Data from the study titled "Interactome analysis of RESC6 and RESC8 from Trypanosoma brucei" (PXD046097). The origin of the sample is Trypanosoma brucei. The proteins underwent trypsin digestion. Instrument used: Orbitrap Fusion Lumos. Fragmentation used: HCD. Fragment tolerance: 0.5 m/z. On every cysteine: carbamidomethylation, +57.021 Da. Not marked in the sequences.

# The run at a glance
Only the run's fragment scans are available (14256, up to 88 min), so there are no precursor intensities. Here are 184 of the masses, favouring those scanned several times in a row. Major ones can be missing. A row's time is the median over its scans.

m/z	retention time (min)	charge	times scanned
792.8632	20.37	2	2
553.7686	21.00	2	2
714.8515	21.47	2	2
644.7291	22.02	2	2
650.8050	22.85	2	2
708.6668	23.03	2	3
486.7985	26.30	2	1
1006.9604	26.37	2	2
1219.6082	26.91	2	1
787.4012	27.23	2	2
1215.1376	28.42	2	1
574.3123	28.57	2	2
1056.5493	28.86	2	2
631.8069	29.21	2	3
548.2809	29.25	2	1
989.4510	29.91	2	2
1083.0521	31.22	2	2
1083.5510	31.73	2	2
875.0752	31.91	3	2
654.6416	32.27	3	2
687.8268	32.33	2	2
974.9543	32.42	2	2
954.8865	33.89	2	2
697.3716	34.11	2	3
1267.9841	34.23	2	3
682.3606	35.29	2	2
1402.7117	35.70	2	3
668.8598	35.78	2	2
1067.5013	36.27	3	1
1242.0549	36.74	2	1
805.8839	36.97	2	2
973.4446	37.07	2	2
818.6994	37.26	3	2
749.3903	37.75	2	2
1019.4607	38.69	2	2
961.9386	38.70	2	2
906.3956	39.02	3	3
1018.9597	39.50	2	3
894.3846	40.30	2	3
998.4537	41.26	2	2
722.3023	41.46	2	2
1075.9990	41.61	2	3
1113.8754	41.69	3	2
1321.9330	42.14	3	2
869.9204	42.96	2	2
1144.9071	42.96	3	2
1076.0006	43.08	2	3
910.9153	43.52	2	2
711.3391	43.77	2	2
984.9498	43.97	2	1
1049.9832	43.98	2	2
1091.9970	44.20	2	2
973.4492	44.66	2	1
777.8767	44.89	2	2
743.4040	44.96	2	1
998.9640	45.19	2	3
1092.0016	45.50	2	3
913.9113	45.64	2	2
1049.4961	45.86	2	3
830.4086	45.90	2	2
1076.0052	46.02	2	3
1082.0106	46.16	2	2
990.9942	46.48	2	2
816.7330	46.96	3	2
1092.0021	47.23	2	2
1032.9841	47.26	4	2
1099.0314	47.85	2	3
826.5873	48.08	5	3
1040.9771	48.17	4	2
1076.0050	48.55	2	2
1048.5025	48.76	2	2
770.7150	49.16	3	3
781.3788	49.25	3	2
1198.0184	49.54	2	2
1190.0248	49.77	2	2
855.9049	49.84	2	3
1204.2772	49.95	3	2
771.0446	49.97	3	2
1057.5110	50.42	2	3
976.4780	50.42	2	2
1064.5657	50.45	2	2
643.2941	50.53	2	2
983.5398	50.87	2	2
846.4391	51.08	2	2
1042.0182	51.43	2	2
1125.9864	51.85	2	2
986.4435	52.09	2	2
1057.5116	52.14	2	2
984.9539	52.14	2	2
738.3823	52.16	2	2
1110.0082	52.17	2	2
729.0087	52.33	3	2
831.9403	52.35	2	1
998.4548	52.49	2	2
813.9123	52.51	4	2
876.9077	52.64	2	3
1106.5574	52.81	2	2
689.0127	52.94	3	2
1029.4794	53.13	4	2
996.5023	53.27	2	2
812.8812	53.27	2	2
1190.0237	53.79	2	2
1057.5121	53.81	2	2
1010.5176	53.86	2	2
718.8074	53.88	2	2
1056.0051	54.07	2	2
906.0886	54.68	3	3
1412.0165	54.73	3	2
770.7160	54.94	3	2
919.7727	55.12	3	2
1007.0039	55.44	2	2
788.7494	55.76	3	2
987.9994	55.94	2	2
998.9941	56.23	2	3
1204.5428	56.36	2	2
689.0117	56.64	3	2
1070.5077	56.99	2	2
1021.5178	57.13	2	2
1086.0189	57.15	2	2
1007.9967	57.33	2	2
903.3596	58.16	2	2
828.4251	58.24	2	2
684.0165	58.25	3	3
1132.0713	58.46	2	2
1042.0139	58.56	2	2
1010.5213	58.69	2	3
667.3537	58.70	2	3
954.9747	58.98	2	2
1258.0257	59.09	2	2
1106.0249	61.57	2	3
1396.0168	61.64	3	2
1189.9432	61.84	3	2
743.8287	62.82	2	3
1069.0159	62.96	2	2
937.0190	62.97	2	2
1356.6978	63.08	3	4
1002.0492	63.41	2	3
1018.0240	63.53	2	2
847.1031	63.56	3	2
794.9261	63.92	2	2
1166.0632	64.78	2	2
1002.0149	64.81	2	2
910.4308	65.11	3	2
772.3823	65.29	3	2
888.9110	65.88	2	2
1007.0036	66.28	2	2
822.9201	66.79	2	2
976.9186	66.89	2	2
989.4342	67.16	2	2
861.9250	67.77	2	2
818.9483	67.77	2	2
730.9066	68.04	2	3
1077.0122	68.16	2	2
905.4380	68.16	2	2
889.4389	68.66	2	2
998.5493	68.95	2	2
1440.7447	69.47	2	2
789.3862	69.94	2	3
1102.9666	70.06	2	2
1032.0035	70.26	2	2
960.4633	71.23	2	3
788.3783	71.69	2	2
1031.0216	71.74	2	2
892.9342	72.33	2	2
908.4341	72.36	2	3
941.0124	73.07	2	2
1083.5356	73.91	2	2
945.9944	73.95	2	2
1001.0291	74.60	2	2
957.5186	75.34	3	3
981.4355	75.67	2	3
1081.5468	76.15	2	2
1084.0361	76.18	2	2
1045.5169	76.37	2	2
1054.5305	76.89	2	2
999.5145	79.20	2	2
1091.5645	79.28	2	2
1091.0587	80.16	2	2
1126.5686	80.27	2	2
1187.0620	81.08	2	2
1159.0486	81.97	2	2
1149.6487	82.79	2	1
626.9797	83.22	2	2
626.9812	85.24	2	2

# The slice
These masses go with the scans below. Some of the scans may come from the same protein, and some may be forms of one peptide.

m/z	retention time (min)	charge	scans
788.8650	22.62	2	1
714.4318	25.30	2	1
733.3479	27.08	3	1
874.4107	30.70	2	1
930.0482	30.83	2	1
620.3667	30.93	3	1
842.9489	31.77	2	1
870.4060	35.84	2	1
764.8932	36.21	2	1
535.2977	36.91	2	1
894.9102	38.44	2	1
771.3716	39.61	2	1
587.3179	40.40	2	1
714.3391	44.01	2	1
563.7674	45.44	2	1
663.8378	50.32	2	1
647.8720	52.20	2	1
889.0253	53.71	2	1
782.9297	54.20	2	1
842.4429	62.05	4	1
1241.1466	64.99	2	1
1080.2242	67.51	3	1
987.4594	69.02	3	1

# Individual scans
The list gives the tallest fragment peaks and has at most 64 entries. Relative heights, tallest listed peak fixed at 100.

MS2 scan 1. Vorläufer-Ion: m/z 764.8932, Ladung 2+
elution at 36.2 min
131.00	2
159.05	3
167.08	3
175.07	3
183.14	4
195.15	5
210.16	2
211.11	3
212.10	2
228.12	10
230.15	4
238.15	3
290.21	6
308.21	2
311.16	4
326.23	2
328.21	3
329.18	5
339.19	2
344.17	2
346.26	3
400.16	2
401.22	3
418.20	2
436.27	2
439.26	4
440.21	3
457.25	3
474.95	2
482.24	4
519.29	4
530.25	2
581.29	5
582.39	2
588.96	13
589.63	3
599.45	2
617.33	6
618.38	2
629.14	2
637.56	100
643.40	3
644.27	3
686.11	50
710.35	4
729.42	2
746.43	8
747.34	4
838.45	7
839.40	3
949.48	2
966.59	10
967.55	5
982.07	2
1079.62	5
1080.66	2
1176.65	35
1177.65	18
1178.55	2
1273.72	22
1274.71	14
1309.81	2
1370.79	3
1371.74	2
Proposed peptides:
- GTPPPIQQEVGYSR - confident
Source protein: Uncharacterized protein (Tb10.389.1160, Q388Z1)
Marked peaks: {"b2": 159.05, "y1": 175.07, "a3": 228.12, "b3-H2O": 238.15, "y4": 482.24, "y5": 581.29, "y5+i": 582.39, "y10²⁺": 588.96, "y11²⁺": 637.56, "y12²⁺": 686.11, "y6": 710.35, "y7": 838.45, "y7+i": 839.40, "y8-NH3": 949.48, "y8": 966.59, "y8+i": 967.55, "y9": 1079.62, "y9+i": 1080.66, "y10": 1176.65, "y10+i": 1177.65, "y11": 1273.72, "y11+i": 1274.71, "y12": 1370.79, "y12+i": 1371.74}

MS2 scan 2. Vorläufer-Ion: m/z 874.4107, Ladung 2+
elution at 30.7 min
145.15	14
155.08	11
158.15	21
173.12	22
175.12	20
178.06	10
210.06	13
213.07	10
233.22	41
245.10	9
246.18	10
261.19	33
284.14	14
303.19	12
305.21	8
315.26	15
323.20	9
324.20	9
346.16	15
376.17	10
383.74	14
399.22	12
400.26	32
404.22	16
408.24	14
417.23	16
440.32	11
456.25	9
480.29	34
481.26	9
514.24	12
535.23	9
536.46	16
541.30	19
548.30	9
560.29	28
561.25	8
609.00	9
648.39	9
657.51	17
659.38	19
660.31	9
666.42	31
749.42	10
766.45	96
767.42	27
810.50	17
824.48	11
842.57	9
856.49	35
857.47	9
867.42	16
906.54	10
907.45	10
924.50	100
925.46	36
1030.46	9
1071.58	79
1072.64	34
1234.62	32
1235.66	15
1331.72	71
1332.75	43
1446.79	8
Proposed peptides:
- ATEDPYFGTPQHTQR - confident
Source protein: Uncharacterized protein (Tb08.5H5.480, Q57UJ2)
Marked peaks: {"a2": 145.15, "b2-H2O": 155.08, "y1-NH3": 158.15, "b2": 173.12, "y1": 175.12, "b3-H2O": 284.14, "y2": 303.19, "b4-H2O": 399.22, "y3": 404.22, "b4": 417.23, "b5": 514.24, "y9²⁺": 536.46, "y4": 541.30, "y10-H2O²⁺": 609.00, "y11-H2O²⁺": 657.51, "b6-H2O": 659.38, "b6-H2O+i": 660.31, "y11²⁺": 666.42, "y6-NH3": 749.42, "y6": 766.45, "y6+i": 767.42, "b7": 824.48, "y7": 867.42, "y8": 924.50, "y8+i": 925.46, "y9": 1071.58, "y9+i": 1072.64, "y10": 1234.62, "y10+i": 1235.66, "y11": 1331.72, "y11+i": 1332.75, "y12": 1446.79}

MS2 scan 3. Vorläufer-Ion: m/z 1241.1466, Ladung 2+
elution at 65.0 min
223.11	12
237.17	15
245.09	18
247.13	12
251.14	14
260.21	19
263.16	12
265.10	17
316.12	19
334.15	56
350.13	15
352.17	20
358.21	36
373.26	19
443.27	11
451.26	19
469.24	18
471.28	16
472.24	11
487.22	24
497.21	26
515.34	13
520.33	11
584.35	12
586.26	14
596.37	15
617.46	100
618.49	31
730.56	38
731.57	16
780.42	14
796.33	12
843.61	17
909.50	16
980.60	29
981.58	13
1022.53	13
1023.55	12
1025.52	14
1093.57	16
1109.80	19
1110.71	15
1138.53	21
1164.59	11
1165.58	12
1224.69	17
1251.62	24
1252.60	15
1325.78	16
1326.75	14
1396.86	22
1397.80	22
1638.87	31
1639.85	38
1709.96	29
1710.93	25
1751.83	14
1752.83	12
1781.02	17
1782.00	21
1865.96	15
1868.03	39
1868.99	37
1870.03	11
Proposed peptides:
- YTSYVSAANQATDEHILPFLLK - confident
Source protein: Uncharacterized protein (Tb10.389.1160, Q388Z1)
Marked peaks: {"a2": 237.17, "b2-H2O": 247.13, "y2": 260.21, "b2": 265.10, "b3-H2O": 334.15, "b3": 352.17, "y3": 373.26, "a4": 487.22, "b4-H2O": 497.21, "b4": 515.34, "y4": 520.33, "a5": 586.26, "b5-H2O": 596.37, "y5": 617.46, "y5+i": 618.49, "y6": 730.56, "y6+i": 731.57, "y7": 843.61, "y8": 980.60, "y8+i": 981.58, "y9": 1109.80, "y9+i": 1110.71, "b11-H2O": 1138.53, "y10": 1224.69, "y11": 1325.78, "y11+i": 1326.75, "y12": 1396.86, "y12+i": 1397.80, "y14": 1638.87, "y14+i": 1639.85, "y15": 1709.96, "y15+i": 1710.93, "b16": 1751.83, "b16+i": 1752.83, "y16": 1781.02, "y16+i": 1782.00, "y17": 1868.03, "y17+i": 1868.99}

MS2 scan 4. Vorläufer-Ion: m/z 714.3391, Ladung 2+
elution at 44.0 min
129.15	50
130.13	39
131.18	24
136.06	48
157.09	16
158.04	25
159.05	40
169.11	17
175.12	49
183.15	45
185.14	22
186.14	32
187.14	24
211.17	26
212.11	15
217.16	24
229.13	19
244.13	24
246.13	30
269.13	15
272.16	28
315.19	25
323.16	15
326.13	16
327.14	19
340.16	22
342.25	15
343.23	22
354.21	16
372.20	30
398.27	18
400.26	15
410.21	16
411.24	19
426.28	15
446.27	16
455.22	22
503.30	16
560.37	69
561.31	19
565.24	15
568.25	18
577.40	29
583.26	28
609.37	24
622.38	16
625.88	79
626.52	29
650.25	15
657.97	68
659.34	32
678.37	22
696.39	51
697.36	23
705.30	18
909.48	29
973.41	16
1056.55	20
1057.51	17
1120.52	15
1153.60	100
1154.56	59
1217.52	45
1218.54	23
Proposed peptides:
- LPPFGTSYGM(ox)GER - confident
Source protein: Uncharacterized protein (Tb08.5H5.480, Q57UJ2)
Marked peaks: {"imm(Y)": 136.06, "y1-H2O": 157.09, "y1-NH3": 158.04, "y1": 175.12, "a2": 183.15, "b2": 211.17, "y3-H2O": 343.23, "b4": 455.22, "y5": 565.24, "y11²⁺": 609.37, "y12²⁺": 657.97, "p-H2O²⁺": 705.30, "y9": 973.41, "y10": 1120.52, "y11": 1217.52, "y11+i": 1218.54}

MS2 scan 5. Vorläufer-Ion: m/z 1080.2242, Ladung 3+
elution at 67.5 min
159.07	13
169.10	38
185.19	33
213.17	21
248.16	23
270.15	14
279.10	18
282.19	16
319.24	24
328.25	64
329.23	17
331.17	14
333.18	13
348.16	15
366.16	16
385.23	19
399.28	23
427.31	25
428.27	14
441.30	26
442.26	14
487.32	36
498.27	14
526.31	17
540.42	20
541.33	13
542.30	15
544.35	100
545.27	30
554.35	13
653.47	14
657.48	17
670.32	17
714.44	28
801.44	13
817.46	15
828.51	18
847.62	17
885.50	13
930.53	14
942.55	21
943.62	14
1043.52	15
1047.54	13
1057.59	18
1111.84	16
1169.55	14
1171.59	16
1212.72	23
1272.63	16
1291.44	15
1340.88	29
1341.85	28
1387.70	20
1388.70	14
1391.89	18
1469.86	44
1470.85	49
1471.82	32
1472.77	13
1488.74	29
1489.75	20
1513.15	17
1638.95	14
Proposed peptides:
- LVDVLLFQHFGAEPAITDTNDNNGIGPAATK - confident
Source protein: Uncharacterized protein (Tb08.26N11.110, Q582A8)
Marked peaks: {"a2": 185.19, "b2": 213.17, "y2": 248.16, "y3": 319.24, "b3": 328.25, "a4": 399.28, "b4": 427.31, "y5": 487.32, "y6-H2O": 526.31, "b5": 540.42, "y6": 544.35, "y6+i": 545.27, "b6": 653.47, "y7": 657.48, "y8": 714.44, "y16²⁺": 801.44, "y9": 828.51, "y18²⁺": 885.50, "y10": 942.55, "y10+i": 943.62, "y11": 1057.59, "y12": 1171.59, "b10": 1212.72, "y13": 1272.63, "b12": 1340.88, "b12+i": 1341.85, "y14": 1387.70, "y14+i": 1388.70, "b13": 1469.86, "b13+i": 1470.85, "y15": 1488.74, "y15+i": 1489.75}

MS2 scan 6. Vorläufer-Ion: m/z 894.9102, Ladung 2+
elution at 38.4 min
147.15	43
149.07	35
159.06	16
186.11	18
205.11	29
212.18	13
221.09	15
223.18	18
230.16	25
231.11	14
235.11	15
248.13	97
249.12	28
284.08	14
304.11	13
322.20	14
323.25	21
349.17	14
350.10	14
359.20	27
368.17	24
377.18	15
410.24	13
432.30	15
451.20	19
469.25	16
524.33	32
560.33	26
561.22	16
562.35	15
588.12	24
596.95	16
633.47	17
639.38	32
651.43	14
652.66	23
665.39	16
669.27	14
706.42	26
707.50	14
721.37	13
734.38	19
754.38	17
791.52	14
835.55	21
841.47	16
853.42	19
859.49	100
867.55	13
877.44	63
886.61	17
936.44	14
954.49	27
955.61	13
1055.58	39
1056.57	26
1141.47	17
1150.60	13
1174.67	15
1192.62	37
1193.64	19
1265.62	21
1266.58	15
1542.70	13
Proposed peptides:
- FGYTQHTTVDDFETK - confident
Source protein: Uncharacterized protein (Tb08.5H5.480, Q57UJ2)
Marked peaks: {"y1": 147.15, "b2": 205.11, "y2-H2O": 230.16, "y2": 248.13, "b3-H2O": 350.10, "y3-H2O": 359.20, "b3": 368.17, "y3": 377.18, "b4-H2O": 451.20, "b4": 469.25, "y4": 524.33, "y10²⁺": 596.95, "b11²⁺": 633.47, "y5": 639.38, "a6": 706.42, "b6": 734.38, "y6": 754.38, "y7": 853.42, "b8": 936.44, "y8": 954.49, "y8+i": 955.61, "y9": 1055.58, "y9+i": 1056.57, "b10": 1150.60, "y10": 1192.62, "y10+i": 1193.64, "b11": 1265.62, "b11+i": 1266.58}

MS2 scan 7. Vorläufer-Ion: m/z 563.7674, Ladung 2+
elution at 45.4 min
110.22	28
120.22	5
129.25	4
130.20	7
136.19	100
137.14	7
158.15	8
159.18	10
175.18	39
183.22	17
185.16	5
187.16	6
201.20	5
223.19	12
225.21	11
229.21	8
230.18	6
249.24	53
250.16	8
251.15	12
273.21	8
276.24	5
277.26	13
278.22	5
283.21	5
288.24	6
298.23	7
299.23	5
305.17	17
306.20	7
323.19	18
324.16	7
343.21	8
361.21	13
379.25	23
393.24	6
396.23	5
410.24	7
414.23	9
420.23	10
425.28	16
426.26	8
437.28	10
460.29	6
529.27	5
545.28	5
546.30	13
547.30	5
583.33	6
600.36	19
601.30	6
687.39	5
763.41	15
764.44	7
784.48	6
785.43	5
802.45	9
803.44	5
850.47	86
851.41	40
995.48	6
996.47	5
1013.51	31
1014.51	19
Proposed peptides:
- IYSYYFDR - confident
Source protein: Uncharacterized protein (Tb10.389.1160, Q388Z1)
Marked peaks: {"imm(F)": 120.22, "imm(Y)": 136.19, "y1-NH3": 158.15, "y1": 175.18, "a2": 249.24, "y2-NH3": 273.21, "b2": 277.26, "y3-NH3": 420.23, "y3": 437.28, "y4-NH3": 583.33, "y4": 600.36, "y4+i": 601.30, "y5": 763.41, "y5+i": 764.44, "y6": 850.47, "y6+i": 851.41, "y7-H2O": 995.48, "y7": 1013.51, "y7+i": 1014.51}

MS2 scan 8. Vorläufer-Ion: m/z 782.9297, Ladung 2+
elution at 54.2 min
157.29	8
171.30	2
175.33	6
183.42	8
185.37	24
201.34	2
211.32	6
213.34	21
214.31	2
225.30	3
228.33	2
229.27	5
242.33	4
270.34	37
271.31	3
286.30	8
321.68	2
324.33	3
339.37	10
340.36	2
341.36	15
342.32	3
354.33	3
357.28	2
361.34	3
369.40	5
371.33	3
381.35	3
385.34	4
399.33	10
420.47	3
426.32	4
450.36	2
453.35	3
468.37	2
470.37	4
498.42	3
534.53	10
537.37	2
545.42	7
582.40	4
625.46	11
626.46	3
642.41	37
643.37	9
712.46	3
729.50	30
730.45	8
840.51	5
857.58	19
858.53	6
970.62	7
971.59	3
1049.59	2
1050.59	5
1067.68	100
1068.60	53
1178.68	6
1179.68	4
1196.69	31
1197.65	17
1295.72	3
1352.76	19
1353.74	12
Proposed peptides:
- VLGVEPLQSPPSWR - confident
Source protein: Uncharacterized protein (Tb08.5H5.480, Q57UJ2)
Marked peaks: {"y1-H2O": 157.29, "y1": 175.33, "a2": 185.37, "b2": 213.34, "a3": 242.33, "b3": 270.34, "a4": 341.36, "y2": 361.34, "b4": 369.40, "a5": 470.37, "b5": 498.42, "y9²⁺": 534.53, "y4": 545.42, "y5-NH3": 625.46, "y5-NH3+i": 626.46, "y5": 642.41, "y5+i": 643.37, "y6-NH3": 712.46, "y6": 729.50, "y6+i": 730.45, "y7-NH3": 840.51, "y7": 857.58, "y7+i": 858.53, "y8": 970.62, "y8+i": 971.59, "y9-H2O": 1049.59, "y9-NH3": 1050.59, "y9": 1067.68, "y9+i": 1068.60, "y10-H2O": 1178.68, "y10": 1196.69, "y10+i": 1197.65, "y11": 1295.72, "y12": 1352.76, "y12+i": 1353.74}

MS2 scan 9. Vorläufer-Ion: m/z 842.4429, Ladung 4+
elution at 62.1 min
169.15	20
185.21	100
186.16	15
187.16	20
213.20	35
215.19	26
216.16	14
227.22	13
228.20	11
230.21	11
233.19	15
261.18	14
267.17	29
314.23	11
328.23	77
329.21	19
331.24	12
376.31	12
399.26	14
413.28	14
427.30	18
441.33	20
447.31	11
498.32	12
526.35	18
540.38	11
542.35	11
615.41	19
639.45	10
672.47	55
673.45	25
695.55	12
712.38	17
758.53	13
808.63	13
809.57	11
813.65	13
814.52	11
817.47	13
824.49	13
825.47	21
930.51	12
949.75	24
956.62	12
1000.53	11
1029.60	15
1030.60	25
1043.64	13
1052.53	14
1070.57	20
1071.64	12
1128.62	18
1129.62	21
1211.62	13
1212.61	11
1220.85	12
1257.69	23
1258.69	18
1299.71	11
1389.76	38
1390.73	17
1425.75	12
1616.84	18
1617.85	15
Relative to scan 5, the neutral mass is about 128.09 Da heavier. Shared peaks include that scan's b2, b3, b4 and b5. Shifted by that mass: that scan's y2 to 376.31 (y3 here), y3 to 447.31 (y4 here), y5 to 615.41 (y6 here), y6 to 672.47 (y7 here), y9 to 956.62 (y10 here).
Proposed peptides:
- LVDVLLFQHFGAEPAITDTNDNNGIGPAATKK - confident
Source protein: Uncharacterized protein (Tb08.26N11.110, Q582A8)
Marked peaks: {"a2": 185.21, "b2": 213.20, "b3": 328.23, "y3": 376.31, "a4": 399.26, "b4": 427.30, "y4": 447.31, "b5": 540.38, "y6": 615.41, "y7": 672.47, "y7+i": 673.45, "y15²⁺": 758.53, "y9-H2O": 824.49, "y19²⁺": 949.75, "y10": 956.62, "y30³⁺ or y11-H2O": 1052.53, "y11": 1070.57, "y11+i": 1071.64, "y13": 1299.71, "y16": 1616.84, "y16+i": 1617.85}

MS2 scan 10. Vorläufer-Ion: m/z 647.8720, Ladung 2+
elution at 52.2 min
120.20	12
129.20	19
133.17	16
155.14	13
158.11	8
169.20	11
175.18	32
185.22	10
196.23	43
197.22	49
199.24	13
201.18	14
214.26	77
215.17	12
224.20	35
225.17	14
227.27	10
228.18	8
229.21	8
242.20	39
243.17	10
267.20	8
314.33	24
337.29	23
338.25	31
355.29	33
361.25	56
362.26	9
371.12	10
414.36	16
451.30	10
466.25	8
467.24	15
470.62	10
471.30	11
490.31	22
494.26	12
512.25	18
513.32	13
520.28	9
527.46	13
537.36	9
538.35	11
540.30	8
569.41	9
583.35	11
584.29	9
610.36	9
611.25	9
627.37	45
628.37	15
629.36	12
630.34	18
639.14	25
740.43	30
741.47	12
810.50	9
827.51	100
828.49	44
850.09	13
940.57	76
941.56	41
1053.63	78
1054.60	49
Proposed peptides:
- QLLLSLHEWR - confident
Source protein: Uncharacterized protein (Tb08.5H5.480, Q57UJ2)
Marked peaks: {"y1-NH3": 158.11, "y1": 175.18, "a2": 214.26, "b2-H2O": 224.20, "b2": 242.20, "b3-H2O": 337.29, "b3-NH3": 338.25, "b3": 355.29, "y2": 361.25, "y2+i": 362.26, "y6²⁺": 414.36, "b4-NH3": 451.30, "y3": 490.31, "y8²⁺ or a5": 527.46, "b5-H2O": 537.36, "b5-NH3": 538.35, "y4-NH3": 610.36, "y4": 627.37, "y4+i": 628.37, "p-H2O²⁺": 639.14, "y5": 740.43, "y5+i": 741.47, "y6": 827.51, "y6+i": 828.49, "y7": 940.57, "y7+i": 941.56, "y8": 1053.63, "y8+i": 1054.60}

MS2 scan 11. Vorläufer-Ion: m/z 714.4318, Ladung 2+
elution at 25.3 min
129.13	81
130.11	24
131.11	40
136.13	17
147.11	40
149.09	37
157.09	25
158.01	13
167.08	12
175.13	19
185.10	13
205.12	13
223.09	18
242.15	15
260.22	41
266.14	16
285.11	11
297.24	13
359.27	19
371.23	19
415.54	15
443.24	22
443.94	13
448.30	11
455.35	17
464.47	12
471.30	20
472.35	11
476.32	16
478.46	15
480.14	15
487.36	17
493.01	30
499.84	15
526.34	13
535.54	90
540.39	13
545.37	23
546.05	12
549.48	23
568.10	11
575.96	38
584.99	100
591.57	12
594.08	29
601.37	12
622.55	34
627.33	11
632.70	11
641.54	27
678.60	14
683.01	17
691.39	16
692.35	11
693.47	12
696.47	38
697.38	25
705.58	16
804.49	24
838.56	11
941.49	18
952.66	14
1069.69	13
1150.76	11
Proposed peptides:
- ALGPHNTIHKVIK - confident
Source protein: Uncharacterized protein (Tb10.389.1160, Q388Z1)
Marked peaks: {"y1-H2O": 129.13, "y1": 147.11, "a2": 157.09, "b2-H2O": 167.08, "b2": 185.10, "b3": 242.15, "y2": 260.22, "y3": 359.27, "a5": 448.30, "b5": 476.32, "y4": 487.36, "b10²⁺": 535.54, "y9²⁺": 545.37, "b11²⁺ or y10-H2O²⁺": 584.99, "y10²⁺": 594.08, "y11²⁺": 622.55, "b7": 691.39, "p-H2O²⁺": 705.58, "b8": 804.49, "y7": 838.56, "b9": 941.49, "y8": 952.66, "b10": 1069.69, "b11-H2O": 1150.76}

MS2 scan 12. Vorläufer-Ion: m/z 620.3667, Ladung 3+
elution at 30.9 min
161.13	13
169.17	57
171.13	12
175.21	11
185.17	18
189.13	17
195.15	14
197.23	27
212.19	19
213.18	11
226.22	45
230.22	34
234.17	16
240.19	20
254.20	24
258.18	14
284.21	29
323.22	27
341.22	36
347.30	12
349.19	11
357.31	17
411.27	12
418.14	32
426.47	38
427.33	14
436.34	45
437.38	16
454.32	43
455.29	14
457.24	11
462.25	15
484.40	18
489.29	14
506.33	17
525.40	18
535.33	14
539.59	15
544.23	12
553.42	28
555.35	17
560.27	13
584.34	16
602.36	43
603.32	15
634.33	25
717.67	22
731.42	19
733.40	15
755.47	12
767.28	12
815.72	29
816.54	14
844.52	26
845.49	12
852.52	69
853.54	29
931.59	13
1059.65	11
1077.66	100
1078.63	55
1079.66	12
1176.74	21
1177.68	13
Proposed peptides:
- TKPVGSIVPKPAEAHLSK - confident
Source protein: Uncharacterized protein (Tb10.389.1160, Q388Z1)
Marked peaks: {"b2-H2O": 212.19, "b2": 230.22, "y2": 234.17, "y3": 347.30, "b4": 426.47, "b4+i": 427.33, "y4": 484.40, "y10²⁺": 539.59, "y5": 555.35, "y14²⁺": 717.67, "y7": 755.47, "y15²⁺": 767.28, "y16²⁺": 815.72, "y8": 852.52, "y8+i": 853.54, "y10-H2O": 1059.65, "y10": 1077.66, "y10+i": 1078.63, "y11": 1176.74, "y11+i": 1177.68}

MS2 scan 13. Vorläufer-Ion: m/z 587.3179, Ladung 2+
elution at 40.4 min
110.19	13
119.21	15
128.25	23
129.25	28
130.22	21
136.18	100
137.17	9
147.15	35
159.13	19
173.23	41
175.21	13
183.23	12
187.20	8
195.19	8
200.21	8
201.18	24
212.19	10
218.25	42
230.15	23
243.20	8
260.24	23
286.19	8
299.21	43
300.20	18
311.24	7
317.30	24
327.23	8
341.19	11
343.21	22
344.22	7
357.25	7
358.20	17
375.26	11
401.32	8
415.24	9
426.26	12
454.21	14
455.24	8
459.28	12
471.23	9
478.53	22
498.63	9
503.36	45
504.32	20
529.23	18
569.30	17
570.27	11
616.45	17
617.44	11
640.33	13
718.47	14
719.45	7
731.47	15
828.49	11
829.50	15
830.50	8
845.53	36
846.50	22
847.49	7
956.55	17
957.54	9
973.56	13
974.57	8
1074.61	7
Proposed peptides:
- VTQNDIWVAK - confident
Source protein: Uncharacterized protein (Tb10.389.1160, Q388Z1)
Marked peaks: {"y1-H2O": 129.25, "y1": 147.15, "imm(W)": 159.13, "a2": 173.23, "b2-H2O": 183.23, "y2-H2O": 200.21, "b2": 201.18, "y2": 218.25, "y3-H2O": 299.21, "b3-H2O": 311.24, "y3": 317.30, "y6-H2O²⁺": 357.25, "a4": 415.24, "b4-NH3": 426.26, "y4": 503.36, "y4+i": 504.32, "y5": 616.45, "y6": 731.47, "y7-NH3": 828.49, "a7": 829.50, "y7": 845.53, "y7+i": 846.50, "b8": 956.55, "b8+i": 957.54, "y8": 973.56, "y8+i": 974.57, "y9": 1074.61}

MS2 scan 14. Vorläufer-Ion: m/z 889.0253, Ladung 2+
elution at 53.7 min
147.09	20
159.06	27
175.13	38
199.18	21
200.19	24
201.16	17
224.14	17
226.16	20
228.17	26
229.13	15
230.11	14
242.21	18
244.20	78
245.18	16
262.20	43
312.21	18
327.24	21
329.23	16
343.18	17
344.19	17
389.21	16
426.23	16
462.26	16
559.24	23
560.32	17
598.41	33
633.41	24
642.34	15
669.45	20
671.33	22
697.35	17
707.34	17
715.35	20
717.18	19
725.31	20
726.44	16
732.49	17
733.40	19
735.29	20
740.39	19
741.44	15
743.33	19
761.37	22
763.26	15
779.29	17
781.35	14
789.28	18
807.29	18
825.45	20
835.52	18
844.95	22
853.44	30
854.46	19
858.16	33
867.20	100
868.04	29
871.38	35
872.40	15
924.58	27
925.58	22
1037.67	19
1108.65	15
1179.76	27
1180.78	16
Proposed peptides:
- VVLHGSFIAIAAPGSIPK - confident
Source protein: Uncharacterized protein (Tb08.26N11.110, Q582A8)
Marked peaks: {"y1": 147.09, "b2": 199.18, "y2-H2O": 226.16, "y2": 244.20, "b3": 312.21, "y6": 598.41, "y7": 669.45, "y15²⁺": 733.40, "y8 or b7": 740.39, "a8": 825.45, "b8-H2O or y9-H2O": 835.52, "b8 or y9": 853.44, "y10 or b9": 924.58, "y11 or b10": 1037.67, "b11": 1108.65, "b12": 1179.76, "b12+i": 1180.78}

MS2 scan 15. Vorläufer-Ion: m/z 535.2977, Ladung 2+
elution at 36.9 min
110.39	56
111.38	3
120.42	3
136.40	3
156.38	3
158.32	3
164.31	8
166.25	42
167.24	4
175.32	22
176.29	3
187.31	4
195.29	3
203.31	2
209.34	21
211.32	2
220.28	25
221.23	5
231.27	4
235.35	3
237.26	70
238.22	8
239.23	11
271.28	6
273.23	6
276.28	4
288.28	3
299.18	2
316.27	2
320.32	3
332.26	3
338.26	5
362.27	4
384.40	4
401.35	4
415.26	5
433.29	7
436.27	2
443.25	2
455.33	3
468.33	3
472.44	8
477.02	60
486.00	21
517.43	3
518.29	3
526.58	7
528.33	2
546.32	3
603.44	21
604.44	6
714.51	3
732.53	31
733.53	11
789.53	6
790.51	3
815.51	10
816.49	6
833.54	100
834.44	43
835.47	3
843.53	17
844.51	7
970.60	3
Proposed peptides:
- VHTEMALLR - confident
Source protein: Uncharacterized protein (Tb10.389.1160, Q388Z1)
Marked peaks: {"imm(H)": 110.39, "y1": 175.32, "a2": 209.34, "b2": 237.26, "y2-NH3": 271.28, "y2": 288.28, "b3-H2O": 320.32, "b3": 338.26, "y3-NH3": 384.40, "y3": 401.35, "y4": 472.44, "y8-H2O²⁺": 477.02, "y8²⁺": 486.00, "y5": 603.44, "y5+i": 604.44, "y6-H2O": 714.51, "y6": 732.53, "y6+i": 733.53, "y7-H2O": 815.51, "y7": 833.54, "y7+i": 834.44, "y8": 970.60}

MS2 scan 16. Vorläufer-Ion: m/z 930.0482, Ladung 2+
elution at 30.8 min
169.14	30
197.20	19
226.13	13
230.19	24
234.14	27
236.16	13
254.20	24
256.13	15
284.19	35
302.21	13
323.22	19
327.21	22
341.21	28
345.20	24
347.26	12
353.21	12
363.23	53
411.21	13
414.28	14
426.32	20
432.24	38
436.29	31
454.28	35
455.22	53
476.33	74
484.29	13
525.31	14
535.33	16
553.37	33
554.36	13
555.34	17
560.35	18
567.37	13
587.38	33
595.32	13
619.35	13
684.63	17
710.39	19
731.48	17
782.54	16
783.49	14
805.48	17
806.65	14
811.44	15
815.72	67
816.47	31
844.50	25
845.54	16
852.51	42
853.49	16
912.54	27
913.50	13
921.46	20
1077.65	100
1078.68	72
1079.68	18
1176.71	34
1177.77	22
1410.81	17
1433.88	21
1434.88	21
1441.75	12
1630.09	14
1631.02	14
Same neutral mass as scan 12, in a different charge state and at about the same time. Recurring here: scan 12's y2, y3, y4, y5, y8, y10, y11 and y16²⁺.
Proposed peptides:
- TKPVGSIVPKPAEAHLSK - confident
Source protein: Uncharacterized protein (Tb10.389.1160, Q388Z1)
Marked peaks: {"b2": 230.19, "y2": 234.14, "b3": 327.21, "y3": 347.26, "b4": 426.32, "y4": 484.29, "b6-NH3": 553.37, "b6-NH3+i": 554.36, "y5": 555.34, "b8": 782.54, "y16²⁺": 815.72, "y8": 852.51, "y8+i": 853.49, "y10": 1077.65, "y10+i": 1078.68, "y11": 1176.71, "y11+i": 1177.77, "y14": 1433.88, "y14+i": 1434.88, "y16": 1630.09, "y16+i": 1631.02}

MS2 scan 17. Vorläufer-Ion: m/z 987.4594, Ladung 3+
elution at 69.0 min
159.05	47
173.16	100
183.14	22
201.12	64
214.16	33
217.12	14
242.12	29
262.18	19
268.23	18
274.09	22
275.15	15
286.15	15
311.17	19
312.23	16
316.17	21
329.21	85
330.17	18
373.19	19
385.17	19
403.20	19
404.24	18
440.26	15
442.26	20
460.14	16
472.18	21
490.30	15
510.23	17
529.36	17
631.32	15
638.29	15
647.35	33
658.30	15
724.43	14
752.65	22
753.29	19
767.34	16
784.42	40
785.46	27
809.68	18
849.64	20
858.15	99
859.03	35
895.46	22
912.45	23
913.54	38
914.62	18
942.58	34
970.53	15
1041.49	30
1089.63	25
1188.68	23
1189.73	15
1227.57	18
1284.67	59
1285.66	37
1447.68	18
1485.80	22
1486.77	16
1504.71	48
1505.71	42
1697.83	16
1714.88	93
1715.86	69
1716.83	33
Proposed peptides:
- SLQLSESWWEPLGYGWEQHNEEQK - confident
Source protein: Uncharacterized protein (Tb08.5H5.480, Q57UJ2)
Marked peaks: {"imm(W)": 159.05, "a2": 173.16, "b2-H2O": 183.14, "b2": 201.12, "b3-H2O": 311.17, "b3": 329.21, "b7²⁺": 373.19, "y3": 404.24, "b4": 442.26, "b5": 529.36, "y5": 647.35, "b6": 658.30, "y11²⁺": 724.43, "y12²⁺": 753.29, "y6-NH3": 767.34, "y6": 784.42, "y13²⁺": 809.68, "y14²⁺": 858.15, "y7-NH3": 895.46, "y7": 912.45, "b8-H2O or y15-H2O²⁺": 913.54, "y8": 1041.49, "y9": 1227.57, "y10": 1284.67, "y10+i": 1285.66, "y11": 1447.68, "y12": 1504.71, "y12+i": 1505.71, "y14-NH3": 1697.83, "y14": 1714.88, "y14+i": 1715.86}

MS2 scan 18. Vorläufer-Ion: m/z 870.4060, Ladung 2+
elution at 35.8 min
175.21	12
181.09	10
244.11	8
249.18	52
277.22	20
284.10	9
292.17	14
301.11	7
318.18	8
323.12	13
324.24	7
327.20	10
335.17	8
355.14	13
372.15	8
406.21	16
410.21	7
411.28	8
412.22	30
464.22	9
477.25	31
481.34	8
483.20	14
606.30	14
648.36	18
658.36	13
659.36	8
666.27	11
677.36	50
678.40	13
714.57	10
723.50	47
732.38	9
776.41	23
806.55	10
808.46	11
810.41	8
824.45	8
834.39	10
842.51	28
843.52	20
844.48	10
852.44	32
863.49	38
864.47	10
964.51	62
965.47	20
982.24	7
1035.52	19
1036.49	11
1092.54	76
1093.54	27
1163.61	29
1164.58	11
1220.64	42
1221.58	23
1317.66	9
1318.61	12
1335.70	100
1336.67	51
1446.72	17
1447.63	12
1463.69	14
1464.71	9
Proposed peptides:
- LYQN(deam)GAGATSVAEAACR - confident
Source protein: Uncharacterized protein (Tb10.389.1160, Q388Z1)
Marked peaks: {"y1": 175.21, "a2": 249.18, "b2": 277.22, "y2-NH3": 318.18, "y2": 335.17, "y3": 406.21, "y4": 477.25, "y5": 606.30, "b6": 648.36, "y6": 677.36, "y6+i": 678.40, "y15-H2O²⁺": 723.50, "y15²⁺": 732.38, "y7 or b8": 776.41, "y8": 863.49, "y8+i": 864.47, "y9": 964.51, "y9+i": 965.47, "y10": 1035.52, "y10+i": 1036.49, "y11": 1092.54, "y11+i": 1093.54, "y12": 1163.61, "y12+i": 1164.58, "y13": 1220.64, "y13+i": 1221.58, "b14-NH3 or y14-H2O": 1317.66, "y14-NH3": 1318.61, "y14": 1335.70, "y14+i": 1336.67, "y15-NH3": 1446.72, "y15-NH3+i": 1447.63, "y15": 1463.69, "y15+i": 1464.71}

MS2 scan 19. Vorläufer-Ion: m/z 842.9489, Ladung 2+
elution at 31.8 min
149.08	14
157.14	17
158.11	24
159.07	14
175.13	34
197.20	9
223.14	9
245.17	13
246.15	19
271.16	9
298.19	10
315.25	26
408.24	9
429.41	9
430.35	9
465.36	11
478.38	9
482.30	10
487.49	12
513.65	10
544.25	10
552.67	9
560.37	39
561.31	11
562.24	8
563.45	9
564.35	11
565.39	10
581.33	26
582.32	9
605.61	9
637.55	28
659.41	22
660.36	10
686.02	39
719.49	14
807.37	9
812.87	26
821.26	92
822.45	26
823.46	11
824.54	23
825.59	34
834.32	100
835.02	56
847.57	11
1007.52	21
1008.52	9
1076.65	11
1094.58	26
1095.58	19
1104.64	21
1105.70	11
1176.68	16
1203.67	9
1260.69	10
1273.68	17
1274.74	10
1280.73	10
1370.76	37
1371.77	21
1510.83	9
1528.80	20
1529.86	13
Relative to scan 1, this peptide measures about 156.11 Da heavier. Recurring here: scan 1's y1, y4, y5, y10, y11, y11²⁺, y12 and y12²⁺. Shifted by that mass: that scan's b2 to 315.25 (b3 here).
Proposed peptides:
- RGTPPPIQQEVGYSR - confident
Source protein: Uncharacterized protein (Tb10.389.1160, Q388Z1)
Marked peaks: {"y1-H2O": 157.14, "y1-NH3": 158.11, "y1": 175.13, "b2-NH3": 197.20, "y2-NH3": 245.17, "b3-NH3": 298.19, "b3": 315.25, "y3-NH3": 408.24, "y4": 482.30, "y5-NH3": 564.35, "y5": 581.33, "y5+i": 582.32, "y11²⁺": 637.55, "y12²⁺": 686.02, "b7": 719.49, "p-H2O²⁺": 834.32, "b8": 847.57, "a10": 1076.65, "b10": 1104.64, "b10+i": 1105.70, "y10": 1176.68, "b11": 1203.67, "b12": 1260.69, "y11": 1273.68, "y11+i": 1274.74, "y12": 1370.76, "y12+i": 1371.77, "b14": 1510.83, "y14": 1528.80, "y14+i": 1529.86}

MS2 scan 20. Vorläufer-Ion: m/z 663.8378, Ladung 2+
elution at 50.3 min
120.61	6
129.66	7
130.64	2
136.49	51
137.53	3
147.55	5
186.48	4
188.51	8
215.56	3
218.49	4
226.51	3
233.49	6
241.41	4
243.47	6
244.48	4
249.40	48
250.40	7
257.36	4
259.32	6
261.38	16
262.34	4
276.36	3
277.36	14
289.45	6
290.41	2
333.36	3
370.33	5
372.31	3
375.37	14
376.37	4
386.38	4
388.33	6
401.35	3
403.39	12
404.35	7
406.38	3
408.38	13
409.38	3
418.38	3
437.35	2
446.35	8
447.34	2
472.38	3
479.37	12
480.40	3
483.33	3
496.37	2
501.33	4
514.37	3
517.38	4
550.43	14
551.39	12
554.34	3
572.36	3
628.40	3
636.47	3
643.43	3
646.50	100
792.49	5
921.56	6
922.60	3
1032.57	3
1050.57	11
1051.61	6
Proposed peptides:
- YLEEEIAAFNK - confident
Source protein: Uncharacterized protein (Tb08.5H5.480, Q57UJ2)
Marked peaks: {"a2": 249.40, "b2-H2O": 259.32, "y2": 261.38, "b2": 277.36, "b3-H2O": 388.33, "b3": 406.38, "y3": 408.38, "y3+i": 409.38, "y4": 479.37, "y4+i": 480.40, "b4-H2O": 517.38, "y5": 550.43, "y6-NH3 or b5-H2O": 646.50, "y7": 792.49, "y8": 921.56, "y8+i": 922.60, "y9-H2O": 1032.57, "y9": 1050.57, "y9+i": 1051.61}

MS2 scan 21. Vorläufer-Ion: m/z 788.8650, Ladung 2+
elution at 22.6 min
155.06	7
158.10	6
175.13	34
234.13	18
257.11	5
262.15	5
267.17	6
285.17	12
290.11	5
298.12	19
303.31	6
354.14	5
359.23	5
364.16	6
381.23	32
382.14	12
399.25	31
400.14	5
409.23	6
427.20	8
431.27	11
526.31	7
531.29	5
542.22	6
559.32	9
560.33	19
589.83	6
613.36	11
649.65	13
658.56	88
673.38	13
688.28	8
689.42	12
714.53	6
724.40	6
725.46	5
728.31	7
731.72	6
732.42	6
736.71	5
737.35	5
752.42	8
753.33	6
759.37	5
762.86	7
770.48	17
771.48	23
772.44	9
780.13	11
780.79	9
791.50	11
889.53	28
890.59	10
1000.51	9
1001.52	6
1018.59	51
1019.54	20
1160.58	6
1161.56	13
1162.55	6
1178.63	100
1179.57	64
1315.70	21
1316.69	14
Proposed peptides:
- NFHCEVTEEQKR - confident
Source protein: Uncharacterized protein (Tb10.389.1160, Q388Z1)
Marked peaks: {"y1-NH3": 158.10, "y1": 175.13, "a2": 234.13, "b2": 262.15, "y2-H2O": 285.17, "y2": 303.31, "b3-H2O": 381.23, "b3": 399.25, "b3+i": 400.14, "y3": 431.27, "a4": 531.29, "b4-NH3": 542.22, "b4": 559.32, "y4": 560.33, "y9²⁺": 589.83, "y10²⁺": 658.56, "b5": 688.28, "y5": 689.42, "a6": 759.37, "p-H2O²⁺": 780.13, "y7": 889.53, "y7+i": 890.59, "b8-NH3 or y8-H2O": 1000.51, "y8": 1018.59, "y8+i": 1019.54, "y9-H2O": 1160.58, "y9-NH3": 1161.56, "y9-NH3+i": 1162.55, "y9": 1178.63, "y9+i": 1179.57, "y10": 1315.70, "y10+i": 1316.69}

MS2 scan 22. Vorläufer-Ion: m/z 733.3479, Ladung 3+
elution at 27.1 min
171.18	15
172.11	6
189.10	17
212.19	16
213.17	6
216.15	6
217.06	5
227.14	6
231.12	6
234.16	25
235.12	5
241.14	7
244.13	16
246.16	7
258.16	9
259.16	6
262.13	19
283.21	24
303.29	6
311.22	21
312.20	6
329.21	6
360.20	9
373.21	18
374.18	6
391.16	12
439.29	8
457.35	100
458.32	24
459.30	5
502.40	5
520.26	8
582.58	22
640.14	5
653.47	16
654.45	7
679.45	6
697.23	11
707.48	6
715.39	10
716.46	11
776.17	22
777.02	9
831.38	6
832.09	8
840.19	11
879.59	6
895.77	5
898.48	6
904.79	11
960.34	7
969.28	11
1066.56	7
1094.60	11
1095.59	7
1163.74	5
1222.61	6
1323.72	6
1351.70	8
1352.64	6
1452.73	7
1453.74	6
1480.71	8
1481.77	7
Proposed peptides:
- CTEEQSANDGRAPEPVPGGVK - confident
Source protein: Uncharacterized protein (Tb10.389.1160, Q388Z1)
Marked peaks: {"a2": 234.16, "b2-H2O": 244.13, "y2": 246.16, "b2": 262.13, "y3": 303.29, "y4": 360.20, "b3-H2O": 373.21, "b3-H2O+i": 374.18, "b3": 391.16, "y5-H2O": 439.29, "y5": 457.35, "y5+i": 458.32, "b4": 520.26, "y12²⁺": 582.58, "y13²⁺": 640.14, "y7": 653.47, "y7+i": 654.45, "y14²⁺": 697.23, "y16²⁺": 776.17, "y17²⁺": 840.19, "y9": 879.59, "y18²⁺": 904.79, "y19²⁺": 969.28, "y12": 1163.74}

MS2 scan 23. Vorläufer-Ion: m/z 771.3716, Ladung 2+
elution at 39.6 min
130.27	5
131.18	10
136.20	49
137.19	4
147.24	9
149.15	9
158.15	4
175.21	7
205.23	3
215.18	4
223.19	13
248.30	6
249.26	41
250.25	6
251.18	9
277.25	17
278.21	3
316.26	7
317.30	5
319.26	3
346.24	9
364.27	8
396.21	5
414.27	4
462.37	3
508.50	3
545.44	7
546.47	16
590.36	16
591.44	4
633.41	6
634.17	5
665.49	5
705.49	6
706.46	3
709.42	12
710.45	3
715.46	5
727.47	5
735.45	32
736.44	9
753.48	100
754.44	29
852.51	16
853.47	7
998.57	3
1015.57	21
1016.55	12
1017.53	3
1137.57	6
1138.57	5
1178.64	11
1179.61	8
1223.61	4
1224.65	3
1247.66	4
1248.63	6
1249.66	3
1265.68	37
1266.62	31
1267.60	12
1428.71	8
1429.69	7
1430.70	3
Relative to scan 7, the neutral mass is about 415.21 Da heavier. Shared peaks include that scan's b2. Shifted by that mass: scan 7's y1 to 590.36 (y5 here), y3 to 852.51 (y7 here), y4 to 1015.57 (y8 here), y5 to 1178.64 (y9 here), y6 to 1265.68 (y10 here).
Proposed peptides:
- IYSYYFDRDATK - confident
Source protein: Uncharacterized protein (Tb10.389.1160, Q388Z1)
Marked peaks: {"imm(Y)": 136.20, "y1": 147.24, "y2": 248.30, "a2": 249.26, "b2": 277.25, "y3": 319.26, "b3-H2O": 346.24, "b3": 364.27, "y8²⁺": 508.50, "y5": 590.36, "y5+i": 591.44, "y10²⁺": 633.41, "y6": 705.49, "y6+i": 706.46, "y7": 852.51, "y7+i": 853.47, "y8-NH3": 998.57, "y8": 1015.57, "y8+i": 1016.55, "y9": 1178.64, "y9+i": 1179.61, "b9": 1223.61, "b9+i": 1224.65, "y10-H2O": 1247.66, "y10-NH3": 1248.63, "y10-NH3+i": 1249.66, "y10": 1265.68, "y10+i": 1266.62, "y11": 1428.71, "y11+i": 1429.69}

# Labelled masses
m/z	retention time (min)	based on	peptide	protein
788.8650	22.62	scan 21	NFHCEVTEEQKR	Uncharacterized protein (Q388Z1)
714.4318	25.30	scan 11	ALGPHNTIHKVIK	Uncharacterized protein (Q388Z1)
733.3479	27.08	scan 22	CTEEQSANDGRAPEPVPGGVK	Uncharacterized protein (Q388Z1)
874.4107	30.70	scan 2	ATEDPYFGTPQHTQR	Tb08.5H5.480
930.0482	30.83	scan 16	TKPVGSIVPKPAEAHLSK	Uncharacterized protein (Q388Z1)
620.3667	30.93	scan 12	TKPVGSIVPKPAEAHLSK	Uncharacterized protein (Q388Z1)
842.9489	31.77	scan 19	RGTPPPIQQEVGYSR	Uncharacterized protein (Q388Z1)
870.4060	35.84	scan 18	LYQN(deam)GAGATSVAEAACR	Uncharacterized protein (Q388Z1)
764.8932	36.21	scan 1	GTPPPIQQEVGYSR	Uncharacterized protein (Q388Z1)
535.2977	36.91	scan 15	VHTEMALLR	Uncharacterized protein (Q388Z1)
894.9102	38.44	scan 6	FGYTQHTTVDDFETK	Tb08.5H5.480
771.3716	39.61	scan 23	IYSYYFDRDATK	Uncharacterized protein (Q388Z1)
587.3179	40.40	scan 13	VTQNDIWVAK	Uncharacterized protein (Q388Z1)
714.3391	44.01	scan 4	LPPFGTSYGM(ox)GER	Tb08.5H5.480
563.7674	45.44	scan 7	IYSYYFDR	Uncharacterized protein (Q388Z1)
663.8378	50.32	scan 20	YLEEEIAAFNK	Tb08.5H5.480
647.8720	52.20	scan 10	QLLLSLHEWR	Tb08.5H5.480
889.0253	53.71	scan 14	VVLHGSFIAIAAPGSIPK	Tb08.26N11.110
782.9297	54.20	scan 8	VLGVEPLQSPPSWR	Tb08.5H5.480
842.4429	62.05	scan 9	LVDVLLFQHFGAEPAITDTNDNNGIGPAATKK	Tb08.26N11.110
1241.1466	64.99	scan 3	YTSYVSAANQATDEHILPFLLK	Uncharacterized protein (Q388Z1)
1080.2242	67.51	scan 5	LVDVLLFQHFGAEPAITDTNDNNGIGPAATK	Tb08.26N11.110
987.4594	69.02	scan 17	SLQLSESWWEPLGYGWEQHNEEQK	Tb08.5H5.480

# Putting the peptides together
- Scans 1, 3, 7, 11, 12, 13, 15, 16, 18, 19, 21, 22 and 23: 12 peptides of Uncharacterized protein (Tb10.389.1160, Q388Z1). These scans cover residues 180-218, 221-232, 405-419, 433-441, 476-500, 520-536, 803-824 and 833-842 of its 850 residues.
- Scans 2, 4, 6, 8, 10, 17 and 20: 7 peptides of Uncharacterized protein (Tb08.5H5.480, Q57UJ2). These scans cover residues 345-359, 802-815, 855-869, 962-985, 1007-1019, 1096-1105 and 1122-1132 of its 1788 residues.
- Scans 5, 9 and 14: 3 peptides of Uncharacterized protein (Tb08.26N11.110, Q582A8). These scans cover residues 23-54 and 151-168 of its 587 residues.